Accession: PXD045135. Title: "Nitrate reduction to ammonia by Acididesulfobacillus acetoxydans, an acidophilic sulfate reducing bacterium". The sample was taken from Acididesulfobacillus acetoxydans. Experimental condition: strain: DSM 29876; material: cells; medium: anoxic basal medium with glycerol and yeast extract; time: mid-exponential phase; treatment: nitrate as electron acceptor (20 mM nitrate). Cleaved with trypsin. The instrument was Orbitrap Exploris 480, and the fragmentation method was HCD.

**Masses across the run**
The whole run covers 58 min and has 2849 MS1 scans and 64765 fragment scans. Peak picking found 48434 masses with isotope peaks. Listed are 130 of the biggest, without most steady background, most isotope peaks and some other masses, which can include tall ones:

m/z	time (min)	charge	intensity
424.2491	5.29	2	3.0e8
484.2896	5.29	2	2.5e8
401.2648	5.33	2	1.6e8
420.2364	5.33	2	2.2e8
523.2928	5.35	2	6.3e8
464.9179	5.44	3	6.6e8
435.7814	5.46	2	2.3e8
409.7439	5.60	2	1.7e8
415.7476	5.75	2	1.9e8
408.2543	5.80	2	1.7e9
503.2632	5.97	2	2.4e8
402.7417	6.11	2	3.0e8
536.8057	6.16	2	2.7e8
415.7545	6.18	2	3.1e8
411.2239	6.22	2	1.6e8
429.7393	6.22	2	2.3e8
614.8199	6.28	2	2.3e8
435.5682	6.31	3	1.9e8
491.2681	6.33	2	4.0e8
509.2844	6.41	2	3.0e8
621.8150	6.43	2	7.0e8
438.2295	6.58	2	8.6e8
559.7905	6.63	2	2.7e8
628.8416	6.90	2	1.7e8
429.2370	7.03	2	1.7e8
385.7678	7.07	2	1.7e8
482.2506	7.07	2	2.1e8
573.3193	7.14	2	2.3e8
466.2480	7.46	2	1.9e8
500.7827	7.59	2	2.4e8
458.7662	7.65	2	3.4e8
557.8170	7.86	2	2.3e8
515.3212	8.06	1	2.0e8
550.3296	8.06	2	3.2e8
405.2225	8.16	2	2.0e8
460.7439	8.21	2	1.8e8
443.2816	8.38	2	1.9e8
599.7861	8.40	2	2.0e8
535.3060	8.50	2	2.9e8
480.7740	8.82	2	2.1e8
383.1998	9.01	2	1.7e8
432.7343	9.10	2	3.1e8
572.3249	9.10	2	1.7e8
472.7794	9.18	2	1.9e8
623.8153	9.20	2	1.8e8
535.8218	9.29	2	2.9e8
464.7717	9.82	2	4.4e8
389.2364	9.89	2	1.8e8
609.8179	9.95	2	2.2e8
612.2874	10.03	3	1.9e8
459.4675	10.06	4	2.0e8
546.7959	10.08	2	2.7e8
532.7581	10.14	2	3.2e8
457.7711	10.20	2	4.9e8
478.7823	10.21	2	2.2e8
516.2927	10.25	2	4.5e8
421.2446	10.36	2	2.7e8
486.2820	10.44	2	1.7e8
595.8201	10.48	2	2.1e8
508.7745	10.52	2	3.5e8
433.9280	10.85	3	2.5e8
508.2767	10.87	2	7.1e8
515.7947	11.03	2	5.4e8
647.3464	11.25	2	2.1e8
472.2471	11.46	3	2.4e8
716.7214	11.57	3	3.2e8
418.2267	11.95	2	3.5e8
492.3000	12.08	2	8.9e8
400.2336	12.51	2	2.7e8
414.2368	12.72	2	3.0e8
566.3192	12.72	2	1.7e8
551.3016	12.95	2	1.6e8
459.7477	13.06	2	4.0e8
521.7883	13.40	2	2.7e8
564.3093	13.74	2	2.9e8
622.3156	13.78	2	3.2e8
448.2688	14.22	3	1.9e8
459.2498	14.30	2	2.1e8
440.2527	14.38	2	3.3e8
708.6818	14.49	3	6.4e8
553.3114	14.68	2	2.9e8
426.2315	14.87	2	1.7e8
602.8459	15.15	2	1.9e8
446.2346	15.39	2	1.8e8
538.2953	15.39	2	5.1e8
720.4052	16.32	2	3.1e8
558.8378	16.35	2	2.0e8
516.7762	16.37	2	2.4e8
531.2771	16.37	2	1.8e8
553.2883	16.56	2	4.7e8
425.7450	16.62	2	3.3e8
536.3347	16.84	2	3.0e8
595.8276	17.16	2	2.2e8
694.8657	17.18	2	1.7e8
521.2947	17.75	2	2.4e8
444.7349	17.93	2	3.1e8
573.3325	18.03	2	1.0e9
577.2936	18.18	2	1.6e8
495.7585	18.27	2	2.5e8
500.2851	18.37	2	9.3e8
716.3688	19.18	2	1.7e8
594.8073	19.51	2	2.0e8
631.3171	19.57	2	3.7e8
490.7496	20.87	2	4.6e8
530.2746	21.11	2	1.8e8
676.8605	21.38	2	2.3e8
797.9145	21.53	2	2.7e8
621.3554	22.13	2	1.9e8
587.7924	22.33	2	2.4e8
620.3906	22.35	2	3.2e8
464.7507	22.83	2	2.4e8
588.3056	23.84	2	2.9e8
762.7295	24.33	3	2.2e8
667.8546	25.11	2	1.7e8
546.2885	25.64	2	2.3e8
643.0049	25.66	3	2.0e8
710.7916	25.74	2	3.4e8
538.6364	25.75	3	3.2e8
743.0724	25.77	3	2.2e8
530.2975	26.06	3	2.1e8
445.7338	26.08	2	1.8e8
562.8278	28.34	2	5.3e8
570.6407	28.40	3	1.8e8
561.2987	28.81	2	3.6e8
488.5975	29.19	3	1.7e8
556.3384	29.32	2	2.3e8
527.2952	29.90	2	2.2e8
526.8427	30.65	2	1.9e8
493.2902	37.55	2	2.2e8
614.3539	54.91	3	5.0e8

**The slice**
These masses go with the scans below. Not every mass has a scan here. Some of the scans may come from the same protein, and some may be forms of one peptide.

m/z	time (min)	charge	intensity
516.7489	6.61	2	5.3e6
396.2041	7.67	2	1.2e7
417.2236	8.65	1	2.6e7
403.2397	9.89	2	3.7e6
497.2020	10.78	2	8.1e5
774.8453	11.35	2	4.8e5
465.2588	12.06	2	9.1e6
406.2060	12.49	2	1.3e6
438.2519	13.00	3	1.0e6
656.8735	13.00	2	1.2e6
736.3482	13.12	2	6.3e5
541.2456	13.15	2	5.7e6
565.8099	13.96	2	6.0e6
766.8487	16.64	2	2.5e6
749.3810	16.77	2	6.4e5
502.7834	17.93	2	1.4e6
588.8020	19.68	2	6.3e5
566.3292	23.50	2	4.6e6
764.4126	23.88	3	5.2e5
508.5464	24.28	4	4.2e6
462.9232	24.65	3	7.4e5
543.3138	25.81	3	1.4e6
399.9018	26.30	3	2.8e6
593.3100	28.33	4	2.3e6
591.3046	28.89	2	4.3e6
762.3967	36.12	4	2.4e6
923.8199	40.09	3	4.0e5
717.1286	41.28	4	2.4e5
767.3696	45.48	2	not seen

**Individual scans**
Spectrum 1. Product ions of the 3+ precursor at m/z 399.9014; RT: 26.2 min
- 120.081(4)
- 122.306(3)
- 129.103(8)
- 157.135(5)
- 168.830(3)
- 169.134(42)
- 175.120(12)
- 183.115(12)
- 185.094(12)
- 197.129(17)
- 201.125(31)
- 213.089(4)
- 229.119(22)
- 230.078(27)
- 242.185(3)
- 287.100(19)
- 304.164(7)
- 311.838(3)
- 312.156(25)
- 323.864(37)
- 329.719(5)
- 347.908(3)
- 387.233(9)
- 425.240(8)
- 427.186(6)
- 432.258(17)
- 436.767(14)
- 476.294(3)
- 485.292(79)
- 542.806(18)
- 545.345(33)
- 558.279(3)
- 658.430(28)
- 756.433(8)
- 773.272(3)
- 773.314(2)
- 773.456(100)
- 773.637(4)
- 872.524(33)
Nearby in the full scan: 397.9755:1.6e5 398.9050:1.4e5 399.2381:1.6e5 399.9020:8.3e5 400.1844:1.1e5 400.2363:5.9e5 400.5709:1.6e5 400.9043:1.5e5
Explained peaks:
y1	175.120
y2	304.164
y3	432.258
y4	545.345
y5	658.430
y5^2	329.719
y6	773.456
y6^2	387.233
y7	872.524
y7^2	436.767
y8^2	485.292
y8^3	323.864
y9^2	542.806
b2	229.119
b4	425.240
y6-NH3	756.433
y8-H2O^2	476.294
a2	201.125
internal-PV-CO	169.134
internal-DP-CO	185.094
internal-PV	197.129
internal-DP	213.089
internal-DPV	312.156
internal-DPVD	427.186
Peptide matches:
- IDPVDILKER (confidence 0.99)
From: SHOCT domain protein (DEACI_1590, A0A8S0Y357)

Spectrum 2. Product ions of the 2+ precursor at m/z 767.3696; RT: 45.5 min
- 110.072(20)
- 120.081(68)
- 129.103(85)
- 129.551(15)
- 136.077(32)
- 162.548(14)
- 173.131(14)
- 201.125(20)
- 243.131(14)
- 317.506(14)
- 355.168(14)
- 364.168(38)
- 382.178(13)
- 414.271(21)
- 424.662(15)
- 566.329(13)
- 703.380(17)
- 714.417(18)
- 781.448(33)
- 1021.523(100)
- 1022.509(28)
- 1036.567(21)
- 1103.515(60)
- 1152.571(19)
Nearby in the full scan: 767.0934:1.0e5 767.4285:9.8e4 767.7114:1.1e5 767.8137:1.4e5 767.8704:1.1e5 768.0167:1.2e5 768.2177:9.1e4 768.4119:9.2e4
Explained peaks:
y8	1021.523
y9	1152.571
b3	382.178
b3-H2O	364.168
immonium F	120.081
Peptide matches:
- FSFMPTVSEFWR (confidence 0.60)
- something else (confidence 0.40)
From: tRNA uridine 5-carboxymethylaminomethyl modification enzyme MnmG (mnmG, A0A8S0XAH6), if the peptide is right

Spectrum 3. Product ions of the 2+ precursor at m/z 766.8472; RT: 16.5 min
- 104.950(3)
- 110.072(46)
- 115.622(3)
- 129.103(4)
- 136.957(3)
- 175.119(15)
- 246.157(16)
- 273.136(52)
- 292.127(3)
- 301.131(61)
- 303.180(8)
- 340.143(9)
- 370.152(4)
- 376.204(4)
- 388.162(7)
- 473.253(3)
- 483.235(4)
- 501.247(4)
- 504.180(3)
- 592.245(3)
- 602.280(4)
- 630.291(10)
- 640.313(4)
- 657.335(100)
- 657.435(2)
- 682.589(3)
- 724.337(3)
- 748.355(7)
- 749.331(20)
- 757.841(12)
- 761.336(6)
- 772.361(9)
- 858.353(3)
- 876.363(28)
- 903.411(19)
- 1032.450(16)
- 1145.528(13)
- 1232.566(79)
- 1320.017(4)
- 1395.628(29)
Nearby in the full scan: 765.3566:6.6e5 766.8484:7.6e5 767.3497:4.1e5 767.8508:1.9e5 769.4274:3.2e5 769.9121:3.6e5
Explained peaks:
y1	175.119
y2	303.180
y6	657.335
y7	772.361
y8	903.411
y9	1032.450
y10	1145.528
y11	1232.566
y12	1395.628
b2	301.131
b3	388.162
b4	501.247
b5	630.291
b6	761.336
b7	876.363
y6-NH3	640.313
b3-H2O	370.152
b4-H2O	483.235
b7-H2O	858.353
a2	273.136
a4	473.253
p-H2O^2	757.841
immonium H	110.072
Peptide matches:
- HYSLEMDPAGEQR (confidence 0.99)
From: UBA-like (DEACI_1283, A0A8S0Y4Z3)

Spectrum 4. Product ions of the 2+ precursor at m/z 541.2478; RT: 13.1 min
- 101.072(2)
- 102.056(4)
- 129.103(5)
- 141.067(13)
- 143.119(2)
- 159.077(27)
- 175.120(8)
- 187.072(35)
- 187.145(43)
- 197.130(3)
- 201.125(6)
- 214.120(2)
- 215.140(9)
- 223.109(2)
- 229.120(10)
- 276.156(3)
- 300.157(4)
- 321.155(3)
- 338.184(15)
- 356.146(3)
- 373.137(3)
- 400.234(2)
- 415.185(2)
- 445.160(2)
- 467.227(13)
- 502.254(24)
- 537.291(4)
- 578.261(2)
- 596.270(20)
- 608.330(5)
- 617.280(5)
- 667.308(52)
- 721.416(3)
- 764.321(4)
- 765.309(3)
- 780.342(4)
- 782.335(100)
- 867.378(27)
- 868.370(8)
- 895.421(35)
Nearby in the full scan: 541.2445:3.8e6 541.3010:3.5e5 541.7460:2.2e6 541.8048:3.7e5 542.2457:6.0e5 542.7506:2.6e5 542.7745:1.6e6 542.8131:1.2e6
Explained peaks:
y1	175.120
y2	338.184
y3	467.227
y4	596.270
y5	667.308
y6	782.335
y7	895.421
b2	187.072
b3	300.157
b4	415.185
y2-NH3	321.155
y4-H2O	578.261
y6-H2O	764.321
y6-NH3	765.309
a2	159.077
internal-ID-CO	201.125
internal-ID	229.120
internal-DAEE	445.160
immonium E	102.056
Peptide matches:
- GEIDAEEYR (confidence 0.99)
From: SHOCT domain protein (DEACI_1590, A0A8S0Y357)
Probably mixed in: TLSYDPEEK, charge 2, m/z 541.26; its peaks: b2 215.140, y2 276.156, y4 502.254, y5 617.280, y6 780.342, y7 867.378

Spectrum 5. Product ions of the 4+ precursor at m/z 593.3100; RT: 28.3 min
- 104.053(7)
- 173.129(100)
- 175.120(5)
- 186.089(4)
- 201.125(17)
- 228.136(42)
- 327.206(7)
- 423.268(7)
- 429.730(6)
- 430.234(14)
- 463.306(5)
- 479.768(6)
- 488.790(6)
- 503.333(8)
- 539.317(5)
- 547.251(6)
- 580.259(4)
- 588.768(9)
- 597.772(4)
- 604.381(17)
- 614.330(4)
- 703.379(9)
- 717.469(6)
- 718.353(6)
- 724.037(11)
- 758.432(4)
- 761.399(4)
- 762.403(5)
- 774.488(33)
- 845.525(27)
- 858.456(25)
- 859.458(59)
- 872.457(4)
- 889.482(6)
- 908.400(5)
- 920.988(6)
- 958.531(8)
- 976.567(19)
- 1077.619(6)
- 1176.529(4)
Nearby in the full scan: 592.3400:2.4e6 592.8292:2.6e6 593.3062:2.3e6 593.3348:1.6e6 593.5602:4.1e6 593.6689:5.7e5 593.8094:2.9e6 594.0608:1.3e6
Explained peaks:
y1	175.120
y4	503.333
y5	604.381
y6	717.469
y7	774.488
y8	845.525
y8^2	423.268
y9	976.567
y9^2	488.790
y10	1077.619
y10^2	539.317
y16^2	872.457
y17^2	920.988
y17^3	614.330
y21^3	724.037
b2	201.125
a2	173.129
internal-AN	186.089
immonium M	104.053
Peptide matches:
- SLGSANPHNMVNATMAGLTSLKR (confidence 0.99)
From: Small ribosomal subunit protein uS5 (rpsE, A0A8S0W1Z3)

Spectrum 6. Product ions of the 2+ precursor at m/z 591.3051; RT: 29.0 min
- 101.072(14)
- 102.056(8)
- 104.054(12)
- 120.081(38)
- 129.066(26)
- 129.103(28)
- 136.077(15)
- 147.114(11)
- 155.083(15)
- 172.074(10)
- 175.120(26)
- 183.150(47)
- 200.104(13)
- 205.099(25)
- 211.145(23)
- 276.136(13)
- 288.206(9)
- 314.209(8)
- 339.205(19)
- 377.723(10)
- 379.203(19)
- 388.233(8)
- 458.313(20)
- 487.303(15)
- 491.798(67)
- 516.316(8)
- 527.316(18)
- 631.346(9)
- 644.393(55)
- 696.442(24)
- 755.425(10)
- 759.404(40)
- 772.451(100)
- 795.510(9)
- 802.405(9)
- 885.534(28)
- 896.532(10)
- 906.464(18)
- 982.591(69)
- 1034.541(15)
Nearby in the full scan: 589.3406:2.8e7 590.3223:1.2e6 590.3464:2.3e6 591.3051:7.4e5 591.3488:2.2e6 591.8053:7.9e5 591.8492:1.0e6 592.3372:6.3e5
Explained peaks:
y1	175.120
y4	516.316
y5	631.346
y7	759.404
y8	906.464
y10	1034.541
b2	205.099
b3	276.136
immonium E	102.056
immonium F	120.081
Peptide matches:
- FGAFGADVLER (confidence 0.99)
From: Succinyl-CoA synthetase, alpha subunit (DEACI_1600, A0A8S0XWC9)
Probably mixed in: GAAPIQWAVIR, charge 2, m/z 591.35; its peaks: b2 129.066, b3 200.104, y2 288.206, y4 458.313, y5 644.393, y6 772.451, y7 885.534, y8 982.591

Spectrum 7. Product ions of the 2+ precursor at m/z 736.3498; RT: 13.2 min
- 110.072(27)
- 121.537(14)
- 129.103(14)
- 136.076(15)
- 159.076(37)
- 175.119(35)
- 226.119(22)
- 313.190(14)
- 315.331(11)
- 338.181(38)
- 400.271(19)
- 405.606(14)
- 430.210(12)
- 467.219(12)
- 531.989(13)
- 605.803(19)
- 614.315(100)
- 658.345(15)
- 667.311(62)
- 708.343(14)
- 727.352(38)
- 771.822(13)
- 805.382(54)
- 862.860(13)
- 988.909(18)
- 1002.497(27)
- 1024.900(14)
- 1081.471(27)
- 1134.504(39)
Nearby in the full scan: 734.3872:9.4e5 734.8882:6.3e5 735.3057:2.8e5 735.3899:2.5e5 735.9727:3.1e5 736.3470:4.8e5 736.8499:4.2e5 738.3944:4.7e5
Relative to scan 4, the neutral mass is about 390.20 Da heavier. Recurring here: scan 4's y1, y2, y3 and y5. Moved by the same mass: that scan's b4 to 805.382 (b7 here).
Explained peaks:
y1	175.119
y2	338.181
y3	467.219
y5	667.311
y9	1081.471
b7	805.382
b10	1134.504
p-H2O^2	727.352
immonium Y	136.076
Peptide matches:
- YARGEIDAEEYR (confidence 0.90)
From: SHOCT domain protein (DEACI_1590, A0A8S0Y357)

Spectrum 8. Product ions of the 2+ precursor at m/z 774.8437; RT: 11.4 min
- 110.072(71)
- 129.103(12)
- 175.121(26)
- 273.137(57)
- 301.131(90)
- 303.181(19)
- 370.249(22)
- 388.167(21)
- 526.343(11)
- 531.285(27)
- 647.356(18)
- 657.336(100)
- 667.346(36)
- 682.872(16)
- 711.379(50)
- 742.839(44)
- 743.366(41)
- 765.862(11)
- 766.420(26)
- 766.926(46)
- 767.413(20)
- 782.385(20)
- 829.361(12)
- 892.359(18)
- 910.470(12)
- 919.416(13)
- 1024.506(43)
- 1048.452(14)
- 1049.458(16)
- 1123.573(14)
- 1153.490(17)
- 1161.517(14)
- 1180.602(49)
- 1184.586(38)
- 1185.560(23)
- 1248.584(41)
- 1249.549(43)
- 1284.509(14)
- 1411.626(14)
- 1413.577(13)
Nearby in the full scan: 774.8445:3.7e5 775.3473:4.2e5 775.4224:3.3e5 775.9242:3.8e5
Relative to scan 3, the neutral mass is about 15.99 Da heavier. Recurring here: that scan's b2, b3, y1, y2 and y6. Moved by the same mass: scan 3's b7 to 892.359, y8 to 919.416, y9 to 1048.452, y10 to 1161.517, y11 to 1248.584.
Explained peaks:
y1	175.121
y2	303.181
y6	657.336
y8	919.416
y9	1048.452
y10	1161.517
y11	1248.584
y12	1411.626
b2	301.131
b3	388.167
b7	892.359
a2	273.137
immonium H	110.072
y9 M+1	1049.458
Peptide matches:
- HYSLEM[+15.9949]DPAGEQR (confidence 0.99)
From: UBA-like (DEACI_1283, A0A8S0Y4Z3)
Probably mixed in: KGALGVNKDESLYR, charge 2, m/z 775.42; its peaks: b4 370.249, b6 526.343, y5 667.346, y7 910.470, y10 1180.602

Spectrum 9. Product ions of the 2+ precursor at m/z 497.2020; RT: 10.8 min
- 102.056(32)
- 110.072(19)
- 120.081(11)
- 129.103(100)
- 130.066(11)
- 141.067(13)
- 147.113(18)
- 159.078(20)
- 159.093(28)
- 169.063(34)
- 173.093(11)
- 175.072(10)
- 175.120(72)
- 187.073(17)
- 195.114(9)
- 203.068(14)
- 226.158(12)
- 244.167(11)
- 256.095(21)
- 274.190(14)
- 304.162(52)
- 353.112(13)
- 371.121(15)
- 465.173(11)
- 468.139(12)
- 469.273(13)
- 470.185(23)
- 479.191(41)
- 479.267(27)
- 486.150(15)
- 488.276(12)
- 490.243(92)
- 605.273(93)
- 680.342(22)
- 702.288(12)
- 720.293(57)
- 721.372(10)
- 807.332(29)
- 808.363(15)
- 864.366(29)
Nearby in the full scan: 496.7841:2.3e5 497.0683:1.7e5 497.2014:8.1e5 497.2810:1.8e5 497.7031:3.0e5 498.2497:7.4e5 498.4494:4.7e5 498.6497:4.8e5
Explained peaks:
y1	175.120
y2	304.162
y3	490.243
y4	605.273
y5	720.293
y6	807.332
b2	187.073
y5-H2O	702.288
b2-H2O	169.063
b3-H2O	256.095
b4-H2O	371.121
b5-H2O	486.150
a1	102.056
a2	159.078
internal-SD-CO	175.072
internal-SD	203.068
immonium W	159.093
Peptide matches:
- EGSDDWER (confidence 0.99)
From: UBA-like (DEACI_1283, A0A8S0Y4Z3)

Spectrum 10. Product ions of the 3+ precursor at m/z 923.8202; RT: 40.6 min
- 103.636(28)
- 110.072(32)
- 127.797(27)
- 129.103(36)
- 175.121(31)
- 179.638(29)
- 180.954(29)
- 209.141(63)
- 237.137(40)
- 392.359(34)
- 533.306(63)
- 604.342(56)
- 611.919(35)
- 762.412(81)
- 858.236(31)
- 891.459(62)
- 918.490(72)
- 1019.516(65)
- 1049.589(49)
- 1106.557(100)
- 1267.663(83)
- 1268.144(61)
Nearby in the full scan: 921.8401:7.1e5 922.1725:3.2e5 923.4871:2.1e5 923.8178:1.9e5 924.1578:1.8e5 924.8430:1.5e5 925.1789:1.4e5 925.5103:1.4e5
Explained peaks: no ion series assigned
Peptide matches: not identified

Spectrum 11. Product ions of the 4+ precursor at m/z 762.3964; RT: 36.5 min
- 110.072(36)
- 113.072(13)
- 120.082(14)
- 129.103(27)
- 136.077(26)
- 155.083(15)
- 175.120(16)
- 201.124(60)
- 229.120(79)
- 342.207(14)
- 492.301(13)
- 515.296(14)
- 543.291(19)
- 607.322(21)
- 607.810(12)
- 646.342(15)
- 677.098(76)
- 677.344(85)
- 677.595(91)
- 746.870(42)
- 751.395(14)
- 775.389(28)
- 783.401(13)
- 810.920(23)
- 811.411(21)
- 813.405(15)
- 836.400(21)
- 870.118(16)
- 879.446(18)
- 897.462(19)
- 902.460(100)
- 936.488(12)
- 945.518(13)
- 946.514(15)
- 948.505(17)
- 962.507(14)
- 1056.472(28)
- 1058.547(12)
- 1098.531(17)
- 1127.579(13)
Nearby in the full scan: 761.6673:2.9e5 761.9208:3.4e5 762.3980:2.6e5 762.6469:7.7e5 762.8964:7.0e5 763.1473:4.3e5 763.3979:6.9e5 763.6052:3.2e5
Explained peaks:
y1	175.120
y5	515.296
y6	646.342
y7	783.401
y9	1098.531
y13^2	746.870
y14^2	775.389
y15^2	810.920
y16^2	879.446
y20^3	751.395
y22^3	813.405
y24^3	870.118
y25^3	902.460
y25^4	677.098
b2	229.120
b3	342.207
a2	201.124
internal-PG	155.083
immonium H	110.072
y25^4 M+1	677.344
y25^4 M+2	677.595
Peptide matches:
- DLIPGLGEHMLLHAGPPISWEHMSGPVR (confidence 0.90)
From: Succinyl-CoA synthetase, alpha subunit (DEACI_1600, A0A8S0XWC9)

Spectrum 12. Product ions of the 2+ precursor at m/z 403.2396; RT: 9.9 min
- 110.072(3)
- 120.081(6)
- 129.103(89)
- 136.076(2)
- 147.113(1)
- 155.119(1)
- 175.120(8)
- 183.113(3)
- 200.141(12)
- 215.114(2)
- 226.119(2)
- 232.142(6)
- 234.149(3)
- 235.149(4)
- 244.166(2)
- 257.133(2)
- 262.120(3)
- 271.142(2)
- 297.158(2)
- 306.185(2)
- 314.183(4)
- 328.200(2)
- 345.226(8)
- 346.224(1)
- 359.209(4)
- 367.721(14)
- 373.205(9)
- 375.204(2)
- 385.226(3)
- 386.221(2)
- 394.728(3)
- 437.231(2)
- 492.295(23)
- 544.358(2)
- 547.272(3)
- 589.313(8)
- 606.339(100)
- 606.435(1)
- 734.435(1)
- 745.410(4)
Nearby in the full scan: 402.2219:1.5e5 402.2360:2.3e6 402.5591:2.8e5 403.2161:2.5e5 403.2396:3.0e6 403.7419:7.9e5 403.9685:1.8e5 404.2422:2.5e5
Explained peaks:
y1	175.120
y2	232.142
y3	345.226
y4	492.295
y5	606.339
y6	734.435
y6^2	367.721
b2	200.141
b3	314.183
y2-NH3	215.114
y3-NH3	328.200
y5-NH3	589.313
y6-NH3^2	359.209
b2-NH3	183.113
b3-NH3	297.158
p-NH3^2	394.728
internal-NF	262.120
internal-NFL	375.204
immonium F	120.081
Peptide matches:
- AKNFLGR (confidence 0.99)
From: Nitroreductase (DEACI_2857, A0A8S0WQ45)

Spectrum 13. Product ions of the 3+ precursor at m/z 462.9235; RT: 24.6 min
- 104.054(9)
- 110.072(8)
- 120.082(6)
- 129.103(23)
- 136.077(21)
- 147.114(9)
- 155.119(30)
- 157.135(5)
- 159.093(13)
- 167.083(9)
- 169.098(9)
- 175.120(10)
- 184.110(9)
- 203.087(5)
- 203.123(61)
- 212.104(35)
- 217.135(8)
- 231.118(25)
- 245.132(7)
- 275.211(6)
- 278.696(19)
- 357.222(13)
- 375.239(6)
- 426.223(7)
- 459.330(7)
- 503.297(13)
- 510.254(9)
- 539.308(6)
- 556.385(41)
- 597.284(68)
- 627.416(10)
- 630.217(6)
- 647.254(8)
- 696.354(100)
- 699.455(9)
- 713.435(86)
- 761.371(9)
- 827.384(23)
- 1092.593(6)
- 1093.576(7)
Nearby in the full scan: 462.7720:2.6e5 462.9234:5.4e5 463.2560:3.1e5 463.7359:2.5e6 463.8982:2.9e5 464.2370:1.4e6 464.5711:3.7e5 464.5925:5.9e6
Explained peaks:
y1	147.114
y2	275.211
y4	459.330
y5	556.385
y5^2	278.696
y6	627.416
b5	647.254
y1-H2O	129.103
immonium M	104.054
immonium W	159.093
Peptide matches:
- WMAEELAPALKK (confidence 0.99)
From: Succinyl-CoA synthetase, alpha subunit (DEACI_1600, A0A8S0XWC9)

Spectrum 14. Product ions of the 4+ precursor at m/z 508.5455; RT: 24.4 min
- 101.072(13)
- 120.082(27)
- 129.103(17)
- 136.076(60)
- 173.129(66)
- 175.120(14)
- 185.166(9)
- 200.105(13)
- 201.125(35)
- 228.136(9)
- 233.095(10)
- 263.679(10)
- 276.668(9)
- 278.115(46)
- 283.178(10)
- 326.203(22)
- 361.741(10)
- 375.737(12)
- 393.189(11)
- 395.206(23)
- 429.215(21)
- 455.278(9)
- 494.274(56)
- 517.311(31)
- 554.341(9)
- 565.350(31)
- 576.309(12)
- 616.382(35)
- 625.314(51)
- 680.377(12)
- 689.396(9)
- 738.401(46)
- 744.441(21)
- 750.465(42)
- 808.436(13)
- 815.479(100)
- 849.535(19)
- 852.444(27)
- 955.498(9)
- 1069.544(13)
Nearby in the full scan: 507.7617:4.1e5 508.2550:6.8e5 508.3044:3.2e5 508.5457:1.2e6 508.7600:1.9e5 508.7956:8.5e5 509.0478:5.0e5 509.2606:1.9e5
Explained peaks:
y5	565.350
y5^2	283.178
y6	680.377
y7	808.436
y8	955.498
y9	1069.544
b4	455.278
b5	554.341
b6^2	326.203
b7	750.465
b7^2	375.737
b8	849.535
y1-H2O	129.103
y2-NH3	201.125
immonium Q	101.072
immonium F	120.082
Peptide matches:
- VAQRVPVVINFQDPHLAK (confidence 0.99)
From: Biotin-lipoyl like (DEACI_0230, A0A8S0WKU0)
Probably mixed in: YNLMVGYR, charge 2, m/z 508.26; its peaks: y1 175.120, b2 278.115, y3 395.206, y4 494.274, y5 625.314, y6 738.401, y7 852.444

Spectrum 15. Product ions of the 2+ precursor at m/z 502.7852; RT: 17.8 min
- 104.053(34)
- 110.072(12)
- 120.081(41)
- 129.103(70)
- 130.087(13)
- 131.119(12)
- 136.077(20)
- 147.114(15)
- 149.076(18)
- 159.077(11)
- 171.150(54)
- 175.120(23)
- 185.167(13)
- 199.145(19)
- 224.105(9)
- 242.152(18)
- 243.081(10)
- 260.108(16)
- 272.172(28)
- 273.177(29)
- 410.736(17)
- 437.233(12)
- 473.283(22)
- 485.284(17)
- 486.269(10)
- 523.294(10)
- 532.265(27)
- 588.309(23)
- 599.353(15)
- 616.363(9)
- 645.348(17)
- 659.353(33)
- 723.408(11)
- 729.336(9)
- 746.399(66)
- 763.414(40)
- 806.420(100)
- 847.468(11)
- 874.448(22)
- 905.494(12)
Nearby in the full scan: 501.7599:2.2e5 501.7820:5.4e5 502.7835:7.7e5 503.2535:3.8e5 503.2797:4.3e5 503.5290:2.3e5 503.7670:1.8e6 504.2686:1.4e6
Explained peaks:
y1	175.120
y4	473.283
y5	588.309
y6	659.353
y7	806.420
y8	905.494
b2	199.145
a2	171.150
immonium F	120.081
Peptide matches:
- VVFADVQAR (confidence 0.99)
From: Dephospho-CoA kinase (coaE, A0A8S0W443)

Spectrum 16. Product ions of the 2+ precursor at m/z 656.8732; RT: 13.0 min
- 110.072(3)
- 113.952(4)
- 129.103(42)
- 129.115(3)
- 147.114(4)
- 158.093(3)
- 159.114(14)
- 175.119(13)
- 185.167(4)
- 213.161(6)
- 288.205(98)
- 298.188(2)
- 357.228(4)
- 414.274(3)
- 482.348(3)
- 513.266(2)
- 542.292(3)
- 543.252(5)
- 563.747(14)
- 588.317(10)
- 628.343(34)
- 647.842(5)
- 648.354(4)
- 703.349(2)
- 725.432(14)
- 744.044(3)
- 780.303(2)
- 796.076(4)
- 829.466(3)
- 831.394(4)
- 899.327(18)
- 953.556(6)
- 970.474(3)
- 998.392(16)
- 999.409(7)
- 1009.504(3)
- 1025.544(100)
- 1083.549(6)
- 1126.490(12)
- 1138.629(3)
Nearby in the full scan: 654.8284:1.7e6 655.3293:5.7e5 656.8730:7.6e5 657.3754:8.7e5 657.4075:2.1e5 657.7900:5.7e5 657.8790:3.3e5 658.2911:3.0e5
Explained peaks:
y1	175.119
y2	288.205
y5	588.317
y6	703.349
y7	831.394
b2	213.161
b4	482.348
b6	725.432
b9	1025.544
b9^2	513.266
b10	1138.629
y1-NH3	158.093
y8-NH3	970.474
y9-NH3	1083.549
y9-NH3^2	542.292
a2	185.167
p-NH3^2	648.354
immonium R	129.115
Peptide matches:
- LVLRQDNADLR (confidence 0.99)
From: tRNA uridine 5-carboxymethylaminomethyl modification enzyme MnmG (mnmG, A0A8S0XAH6)

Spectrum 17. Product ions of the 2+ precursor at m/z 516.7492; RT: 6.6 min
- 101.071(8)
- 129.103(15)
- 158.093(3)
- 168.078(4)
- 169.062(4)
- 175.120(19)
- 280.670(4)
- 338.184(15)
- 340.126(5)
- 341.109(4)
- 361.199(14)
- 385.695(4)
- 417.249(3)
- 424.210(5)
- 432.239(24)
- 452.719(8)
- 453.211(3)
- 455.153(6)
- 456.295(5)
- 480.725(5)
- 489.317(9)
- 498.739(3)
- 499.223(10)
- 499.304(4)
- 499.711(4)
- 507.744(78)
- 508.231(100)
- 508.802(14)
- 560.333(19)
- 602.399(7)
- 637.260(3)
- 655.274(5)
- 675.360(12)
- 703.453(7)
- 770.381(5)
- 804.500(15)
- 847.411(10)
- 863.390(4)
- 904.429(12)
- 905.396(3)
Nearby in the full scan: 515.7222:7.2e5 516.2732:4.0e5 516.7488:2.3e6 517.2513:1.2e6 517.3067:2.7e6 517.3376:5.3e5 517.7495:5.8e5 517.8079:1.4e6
Explained peaks:
y1	175.120
y2	361.199
y3	432.239
y4	560.333
y4^2	280.670
y5	675.360
y5^2	338.184
y7	847.411
y7^2	424.210
y8	904.429
y8^2	452.719
b2-H2O	168.078
b2-NH3	169.062
b4-H2O	340.126
b4-NH3	341.109
b5-H2O	455.153
b7-NH3	655.274
a1	101.071
a2	158.093
p-H2O^2	507.744
p-NH3^2	508.231
Peptide matches:
- QGGDDKAWR (confidence 0.99)
From: tRNA uridine 5-carboxymethylaminomethyl modification enzyme MnmG (mnmG, A0A8S0XAH6)
Probably mixed in: QTTTLKVSR, charge 2, m/z 517.31; its peaks: y4 489.317, y5 602.399, y6 703.453, y7 804.500

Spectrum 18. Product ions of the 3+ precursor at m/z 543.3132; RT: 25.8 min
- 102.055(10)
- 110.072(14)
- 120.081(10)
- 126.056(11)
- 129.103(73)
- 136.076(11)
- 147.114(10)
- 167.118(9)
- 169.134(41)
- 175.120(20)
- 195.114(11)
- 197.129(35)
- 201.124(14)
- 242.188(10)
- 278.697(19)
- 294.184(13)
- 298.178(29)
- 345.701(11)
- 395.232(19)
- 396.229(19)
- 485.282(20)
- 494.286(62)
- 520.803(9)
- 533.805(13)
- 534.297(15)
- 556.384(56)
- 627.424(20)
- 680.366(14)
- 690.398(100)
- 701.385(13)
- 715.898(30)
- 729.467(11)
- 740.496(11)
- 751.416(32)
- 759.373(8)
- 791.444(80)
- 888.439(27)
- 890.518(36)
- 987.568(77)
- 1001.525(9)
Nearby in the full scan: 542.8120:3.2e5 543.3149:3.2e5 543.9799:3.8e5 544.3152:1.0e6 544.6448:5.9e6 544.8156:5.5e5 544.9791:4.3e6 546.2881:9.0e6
Against scan 13, this peptide measures about 241.17 Da heavier. The peaks in common include scan 13's y1, y5, y5^2 and y6. Shifted by that mass: scan 13's b5 to 888.439 (b7 here).
Explained peaks:
y1	147.114
y5	556.384
y5^2	278.697
y6	627.424
b2	242.188
b7	888.439
b8	1001.525
y1-H2O	129.103
immonium E	102.055
Peptide matches:
- LKWMAEELAPALKK (confidence 0.90)
From: Succinyl-CoA synthetase, alpha subunit (DEACI_1600, A0A8S0XWC9)

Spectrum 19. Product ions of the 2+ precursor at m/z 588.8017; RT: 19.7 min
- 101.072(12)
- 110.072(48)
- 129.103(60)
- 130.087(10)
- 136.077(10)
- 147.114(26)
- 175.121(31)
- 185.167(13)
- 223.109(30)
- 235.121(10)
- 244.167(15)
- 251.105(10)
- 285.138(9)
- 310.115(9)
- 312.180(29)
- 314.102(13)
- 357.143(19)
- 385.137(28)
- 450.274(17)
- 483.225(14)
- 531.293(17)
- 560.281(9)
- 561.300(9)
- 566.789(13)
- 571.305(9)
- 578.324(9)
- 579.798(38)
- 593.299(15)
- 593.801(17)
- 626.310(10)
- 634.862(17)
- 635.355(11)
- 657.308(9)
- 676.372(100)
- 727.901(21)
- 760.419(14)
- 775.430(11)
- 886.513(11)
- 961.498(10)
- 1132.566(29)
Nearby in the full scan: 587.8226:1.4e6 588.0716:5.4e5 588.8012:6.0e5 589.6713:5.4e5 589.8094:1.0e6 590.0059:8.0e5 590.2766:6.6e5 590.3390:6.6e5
Explained peaks:
y1	147.114
y4	450.274
y6	676.372
y9	961.498
y1-H2O	129.103
y1-NH3	130.087
b3-NH3	314.102
b4-NH3	385.137
b5-H2O	483.225
a1	101.072
p-H2O^2	579.798
Peptide matches:
- QSDAVPEFGVK (confidence 0.99)
From: Nitroreductase (DEACI_2857, A0A8S0WQ45)

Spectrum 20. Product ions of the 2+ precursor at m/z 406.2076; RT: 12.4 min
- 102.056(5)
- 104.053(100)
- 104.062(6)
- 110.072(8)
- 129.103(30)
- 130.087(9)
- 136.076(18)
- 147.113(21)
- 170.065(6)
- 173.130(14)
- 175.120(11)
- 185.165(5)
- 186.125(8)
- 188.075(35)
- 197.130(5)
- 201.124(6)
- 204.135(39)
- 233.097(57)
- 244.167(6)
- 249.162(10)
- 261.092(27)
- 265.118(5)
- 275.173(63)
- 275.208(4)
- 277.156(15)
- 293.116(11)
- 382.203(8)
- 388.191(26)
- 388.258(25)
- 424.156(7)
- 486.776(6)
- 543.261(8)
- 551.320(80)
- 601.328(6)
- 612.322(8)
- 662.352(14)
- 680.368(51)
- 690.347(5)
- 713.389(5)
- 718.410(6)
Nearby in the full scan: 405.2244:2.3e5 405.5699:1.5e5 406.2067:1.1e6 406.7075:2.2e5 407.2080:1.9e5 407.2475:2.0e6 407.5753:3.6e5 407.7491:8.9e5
Explained peaks:
y1	147.113
y2	204.135
y3	275.173
y4	388.258
y5	551.320
y6	680.368
b2	261.092
b3	424.156
y1-H2O	129.103
y1-NH3	130.087
y2-H2O	186.125
y6-H2O	662.352
a2	233.097
internal-YL-CO	249.162
internal-EY-CO	265.118
internal-YL	277.156
internal-EY	293.116
immonium E	102.056
immonium M	104.053
immonium Y	136.076
Peptide matches:
- MEYLAGK (confidence 0.99)
From: tRNA uridine 5-carboxymethylaminomethyl modification enzyme MnmG (mnmG, A0A8S0XAH6)

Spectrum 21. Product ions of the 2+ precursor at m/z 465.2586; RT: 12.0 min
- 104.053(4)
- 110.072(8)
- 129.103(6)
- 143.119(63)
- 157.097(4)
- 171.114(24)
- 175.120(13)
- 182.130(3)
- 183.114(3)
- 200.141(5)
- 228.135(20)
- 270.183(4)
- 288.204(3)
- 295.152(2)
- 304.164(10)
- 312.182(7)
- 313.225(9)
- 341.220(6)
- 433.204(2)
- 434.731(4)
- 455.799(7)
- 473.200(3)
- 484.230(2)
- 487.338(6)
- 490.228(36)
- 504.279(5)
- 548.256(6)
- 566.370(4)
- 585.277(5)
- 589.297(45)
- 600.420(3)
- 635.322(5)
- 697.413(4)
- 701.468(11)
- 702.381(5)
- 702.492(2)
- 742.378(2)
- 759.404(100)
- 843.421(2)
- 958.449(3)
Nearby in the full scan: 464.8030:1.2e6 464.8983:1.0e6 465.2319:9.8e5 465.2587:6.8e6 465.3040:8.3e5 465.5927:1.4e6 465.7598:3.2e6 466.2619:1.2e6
Explained peaks:
y1	175.120
y2	304.164
y3	433.204
y4	490.228
y5	589.297
y5^2	295.152
y6	702.381
y7	759.404
b2	171.114
b3	228.135
b4	341.220
y4-NH3	473.200
y7-NH3	742.378
a2	143.119
a3	200.141
a4	313.225
internal-VG-CO	129.103
internal-VG	157.097
internal-VGL	270.183
Peptide matches:
- AVGLVGEER (confidence 0.99)
From: tRNA uridine 5-carboxymethylaminomethyl modification enzyme MnmG (mnmG, A0A8S0XAH6)
Probably mixed in: SPLHDAHMSELR, charge 3, m/z 464.90; its peaks: y2 288.204, y4 504.279, y5 635.322, y7 843.421, y8 958.449

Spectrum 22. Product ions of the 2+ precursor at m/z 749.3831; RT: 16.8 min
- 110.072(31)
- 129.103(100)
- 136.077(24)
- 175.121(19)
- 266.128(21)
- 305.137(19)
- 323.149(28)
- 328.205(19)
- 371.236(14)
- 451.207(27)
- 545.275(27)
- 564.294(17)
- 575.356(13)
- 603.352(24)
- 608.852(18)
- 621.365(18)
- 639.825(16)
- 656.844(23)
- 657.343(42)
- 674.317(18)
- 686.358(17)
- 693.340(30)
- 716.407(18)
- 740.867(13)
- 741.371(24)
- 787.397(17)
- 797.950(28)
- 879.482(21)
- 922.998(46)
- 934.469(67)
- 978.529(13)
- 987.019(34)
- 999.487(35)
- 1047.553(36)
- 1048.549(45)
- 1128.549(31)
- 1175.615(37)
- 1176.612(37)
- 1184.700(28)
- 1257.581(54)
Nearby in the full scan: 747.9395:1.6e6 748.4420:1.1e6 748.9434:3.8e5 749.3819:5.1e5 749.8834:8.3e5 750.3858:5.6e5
Explained peaks:
y1	175.121
y5	545.275
y6	674.317
y7	787.397
y8	934.469
y9	1047.553
y10	1175.615
y11^2	656.844
b3	323.149
b4	451.207
b5	564.294
b3-H2O	305.137
p-NH3^2	740.867
immonium H	110.072
p-NH3^2 M+1	741.371
y9 M+1	1048.549
y10 M+1	1176.612
Peptide matches:
- NAHQIFLEPEGSR (confidence 0.99)
From: tRNA uridine 5-carboxymethylaminomethyl modification enzyme MnmG (mnmG, A0A8S0XAH6)

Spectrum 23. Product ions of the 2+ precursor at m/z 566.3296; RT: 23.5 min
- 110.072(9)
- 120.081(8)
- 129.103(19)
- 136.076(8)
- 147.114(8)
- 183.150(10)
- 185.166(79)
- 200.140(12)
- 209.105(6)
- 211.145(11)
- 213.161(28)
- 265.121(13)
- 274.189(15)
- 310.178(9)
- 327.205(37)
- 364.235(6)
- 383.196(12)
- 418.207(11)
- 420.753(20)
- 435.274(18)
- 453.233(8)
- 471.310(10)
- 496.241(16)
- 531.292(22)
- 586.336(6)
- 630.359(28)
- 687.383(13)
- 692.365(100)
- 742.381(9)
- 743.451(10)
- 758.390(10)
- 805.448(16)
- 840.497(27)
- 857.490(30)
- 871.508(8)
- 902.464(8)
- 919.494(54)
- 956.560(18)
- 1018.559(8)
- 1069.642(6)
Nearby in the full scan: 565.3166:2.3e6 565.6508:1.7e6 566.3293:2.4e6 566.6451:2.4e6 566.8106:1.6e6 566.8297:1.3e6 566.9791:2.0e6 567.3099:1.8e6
Explained peaks:
y1	147.114
y2	310.178
y4	496.241
y6	692.365
y7	805.448
y8	919.494
y9	1018.559
b2	213.161
b3	327.205
y1-H2O	129.103
y8-NH3	902.464
a2	185.166
internal-LP-CO	183.150
internal-LP	211.145
internal-PVGE	383.196
immonium Y	136.076
Peptide matches:
- LVNLPVGEYK (confidence 0.99)
From: Nitroreductase (DEACI_2857, A0A8S0WQ45)
Probably mixed in: EYPLVIGGER, charge 2, m/z 566.81; its peaks: y4 418.207, y5 531.292, y6 630.359, y7 743.451, y8 840.497

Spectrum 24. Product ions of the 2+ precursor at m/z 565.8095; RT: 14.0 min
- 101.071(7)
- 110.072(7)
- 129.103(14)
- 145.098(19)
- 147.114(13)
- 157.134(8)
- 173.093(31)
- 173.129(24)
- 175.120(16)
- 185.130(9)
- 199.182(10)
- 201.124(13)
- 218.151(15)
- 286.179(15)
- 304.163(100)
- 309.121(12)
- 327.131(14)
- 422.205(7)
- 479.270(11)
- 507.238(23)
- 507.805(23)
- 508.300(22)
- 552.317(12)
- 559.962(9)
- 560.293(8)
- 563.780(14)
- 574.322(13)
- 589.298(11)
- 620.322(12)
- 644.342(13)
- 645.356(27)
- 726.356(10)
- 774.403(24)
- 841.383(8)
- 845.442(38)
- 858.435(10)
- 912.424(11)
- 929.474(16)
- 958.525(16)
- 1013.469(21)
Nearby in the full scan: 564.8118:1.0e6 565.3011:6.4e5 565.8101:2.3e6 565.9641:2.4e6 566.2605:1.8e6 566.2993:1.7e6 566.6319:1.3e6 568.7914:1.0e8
Explained peaks:
y1	147.114
y6	574.322
y7	645.356
y8	774.403
y9	845.442
y10	958.525
b2	173.093
b3	286.179
y1-H2O	129.103
a2	145.098
Peptide matches:
- TALAEAGGDVVK (confidence 0.99)
From: UBA-like (DEACI_1283, A0A8S0Y4Z3)
Probably mixed in: QGGTLLITADHGNAEAK, charge 3, m/z 565.96; its peaks: y2 218.151, y6 589.298, y7 726.356, y8 841.383, y9 912.424, y10 1013.469

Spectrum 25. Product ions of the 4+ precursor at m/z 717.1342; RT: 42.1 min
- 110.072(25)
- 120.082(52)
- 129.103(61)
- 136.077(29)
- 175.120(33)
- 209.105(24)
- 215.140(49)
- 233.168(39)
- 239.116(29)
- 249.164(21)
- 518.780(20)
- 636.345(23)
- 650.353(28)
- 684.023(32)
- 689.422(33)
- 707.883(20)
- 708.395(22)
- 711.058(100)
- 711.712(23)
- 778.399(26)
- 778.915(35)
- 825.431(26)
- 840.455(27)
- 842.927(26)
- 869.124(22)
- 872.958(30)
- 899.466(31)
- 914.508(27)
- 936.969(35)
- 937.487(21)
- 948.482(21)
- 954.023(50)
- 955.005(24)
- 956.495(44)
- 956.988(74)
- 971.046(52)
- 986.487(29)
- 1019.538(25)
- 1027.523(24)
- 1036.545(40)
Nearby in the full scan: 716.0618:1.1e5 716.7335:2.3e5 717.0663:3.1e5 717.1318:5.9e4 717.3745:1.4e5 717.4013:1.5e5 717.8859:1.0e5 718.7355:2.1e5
Explained peaks: no ion series assigned
Peptide matches: no peptide assigned

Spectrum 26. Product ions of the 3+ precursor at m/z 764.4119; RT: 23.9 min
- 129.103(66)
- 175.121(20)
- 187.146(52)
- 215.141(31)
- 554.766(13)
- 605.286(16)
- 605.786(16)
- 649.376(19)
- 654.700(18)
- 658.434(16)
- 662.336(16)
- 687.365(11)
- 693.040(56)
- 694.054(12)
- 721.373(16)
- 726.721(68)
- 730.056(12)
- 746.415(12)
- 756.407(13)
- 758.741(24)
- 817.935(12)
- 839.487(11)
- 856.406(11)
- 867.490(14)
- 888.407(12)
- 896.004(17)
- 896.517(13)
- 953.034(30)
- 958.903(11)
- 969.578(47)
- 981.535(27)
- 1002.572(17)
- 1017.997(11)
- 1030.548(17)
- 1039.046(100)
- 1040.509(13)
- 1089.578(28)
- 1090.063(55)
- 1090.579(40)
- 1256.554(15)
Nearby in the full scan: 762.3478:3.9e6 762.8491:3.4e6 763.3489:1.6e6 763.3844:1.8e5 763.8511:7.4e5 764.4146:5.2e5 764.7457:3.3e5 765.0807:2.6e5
Against scan 1, this peptide measures about 1093.53 Da heavier. Recurring here: that scan's y1 and y5. Shifted by that mass, divided by the ion's charge: that scan's y9^2 to 1089.578 (y20^2 here).
Explained peaks:
y1	175.121
y5	658.434
y8	969.578
y15^2	867.490
y16^2	896.004
y17^2	953.034
y18^2	981.535
y19^2	1039.046
y19^3	693.040
y20^2	1089.578
y20^3	726.721
b2	215.141
y19-NH3^2	1030.548
a2	187.146
p-NH3^3	758.741
Peptide matches:
- ITN[+0.9840]GNGGSHVRIDPVDILKER (confidence 0.90)
From: SHOCT domain protein (DEACI_1590, A0A8S0Y357)

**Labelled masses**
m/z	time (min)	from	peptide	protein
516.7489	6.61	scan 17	QGGDDKAWR	mnmG
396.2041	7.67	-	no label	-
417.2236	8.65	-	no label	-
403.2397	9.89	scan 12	AKNFLGR	Nitroreductase (A0A8S0WQ45)
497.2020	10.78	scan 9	EGSDDWER	UBA-like (A0A8S0Y4Z3)
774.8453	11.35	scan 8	HYSLEM[+15.9949]DPAGEQR	UBA-like (A0A8S0Y4Z3)
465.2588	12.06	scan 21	AVGLVGEER	mnmG
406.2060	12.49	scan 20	MEYLAGK	mnmG
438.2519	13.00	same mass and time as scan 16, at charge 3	LVLRQDNADLR	mnmG
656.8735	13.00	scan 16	LVLRQDNADLR	mnmG
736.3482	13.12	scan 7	YARGEIDAEEYR	SHOCT domain protein (A0A8S0Y357)
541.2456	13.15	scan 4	GEIDAEEYR	SHOCT domain protein (A0A8S0Y357)
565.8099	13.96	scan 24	TALAEAGGDVVK	UBA-like (A0A8S0Y4Z3)
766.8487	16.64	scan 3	HYSLEMDPAGEQR	UBA-like (A0A8S0Y4Z3)
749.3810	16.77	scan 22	NAHQIFLEPEGSR	mnmG
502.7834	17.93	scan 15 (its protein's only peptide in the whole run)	VVFADVQAR	coaE (rests on one peptide)
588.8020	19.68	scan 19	QSDAVPEFGVK	Nitroreductase (A0A8S0WQ45)
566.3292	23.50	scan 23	LVNLPVGEYK	Nitroreductase (A0A8S0WQ45)
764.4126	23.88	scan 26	ITN[+0.9840]GNGGSHVRIDPVDILKER	SHOCT domain protein (A0A8S0Y357)
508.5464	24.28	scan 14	VAQRVPVVINFQDPHLAK	Biotin-lipoyl like (A0A8S0WKU0)
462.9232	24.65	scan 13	WMAEELAPALKK	Succinyl-CoA synthetase, alpha subunit (A0A8S0XWC9)
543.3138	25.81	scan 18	LKWMAEELAPALKK	Succinyl-CoA synthetase, alpha subunit (A0A8S0XWC9)
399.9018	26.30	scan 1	IDPVDILKER	SHOCT domain protein (A0A8S0Y357)
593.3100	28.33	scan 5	SLGSANPHNMVNATMAGLTSLKR	rpsE
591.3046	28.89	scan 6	FGAFGADVLER	Succinyl-CoA synthetase, alpha subunit (A0A8S0XWC9)
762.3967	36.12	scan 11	DLIPGLGEHMLLHAGPPISWEHMSGPVR	Succinyl-CoA synthetase, alpha subunit (A0A8S0XWC9)
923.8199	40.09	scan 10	no label	-
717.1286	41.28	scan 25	no label	-
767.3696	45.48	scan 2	FSFMPTVSEFWR (uncertain)	mnmG, if the peptide is right

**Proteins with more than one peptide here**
- Scans 1, 4, 7 and 26: 4 peptides of SHOCT domain protein (DEACI_1590, A0A8S0Y357). These scans cover residues 51-83 of its 91 residues.
- Scans 3, 8, 9 and 24: 3 peptides of UBA-like (DEACI_1283, A0A8S0Y4Z3). These scans cover residues 28-39, 123-135 and 137-144 of its 149 residues.
- Scans 6, 11, 13 and 18: 4 peptides of Succinyl-CoA synthetase, alpha subunit (DEACI_1600, A0A8S0XWC9). These scans cover residues 87-114 and 192-216 of its 469 residues.
- Scans 12, 19 and 23: 3 peptides of Nitroreductase (DEACI_2857, A0A8S0WQ45). These scans cover residues 83-100 and 171-180 of its 210 residues.
- Scans 16, 17, 20, 21 and 22: 5 peptides of tRNA uridine 5-carboxymethylaminomethyl modification enzyme MnmG (mnmG, A0A8S0XAH6). These scans cover residues 1-7, 219-227, 297-309, 443-453 and 460-468 of its 637 residues. Scan 2 may belong here too.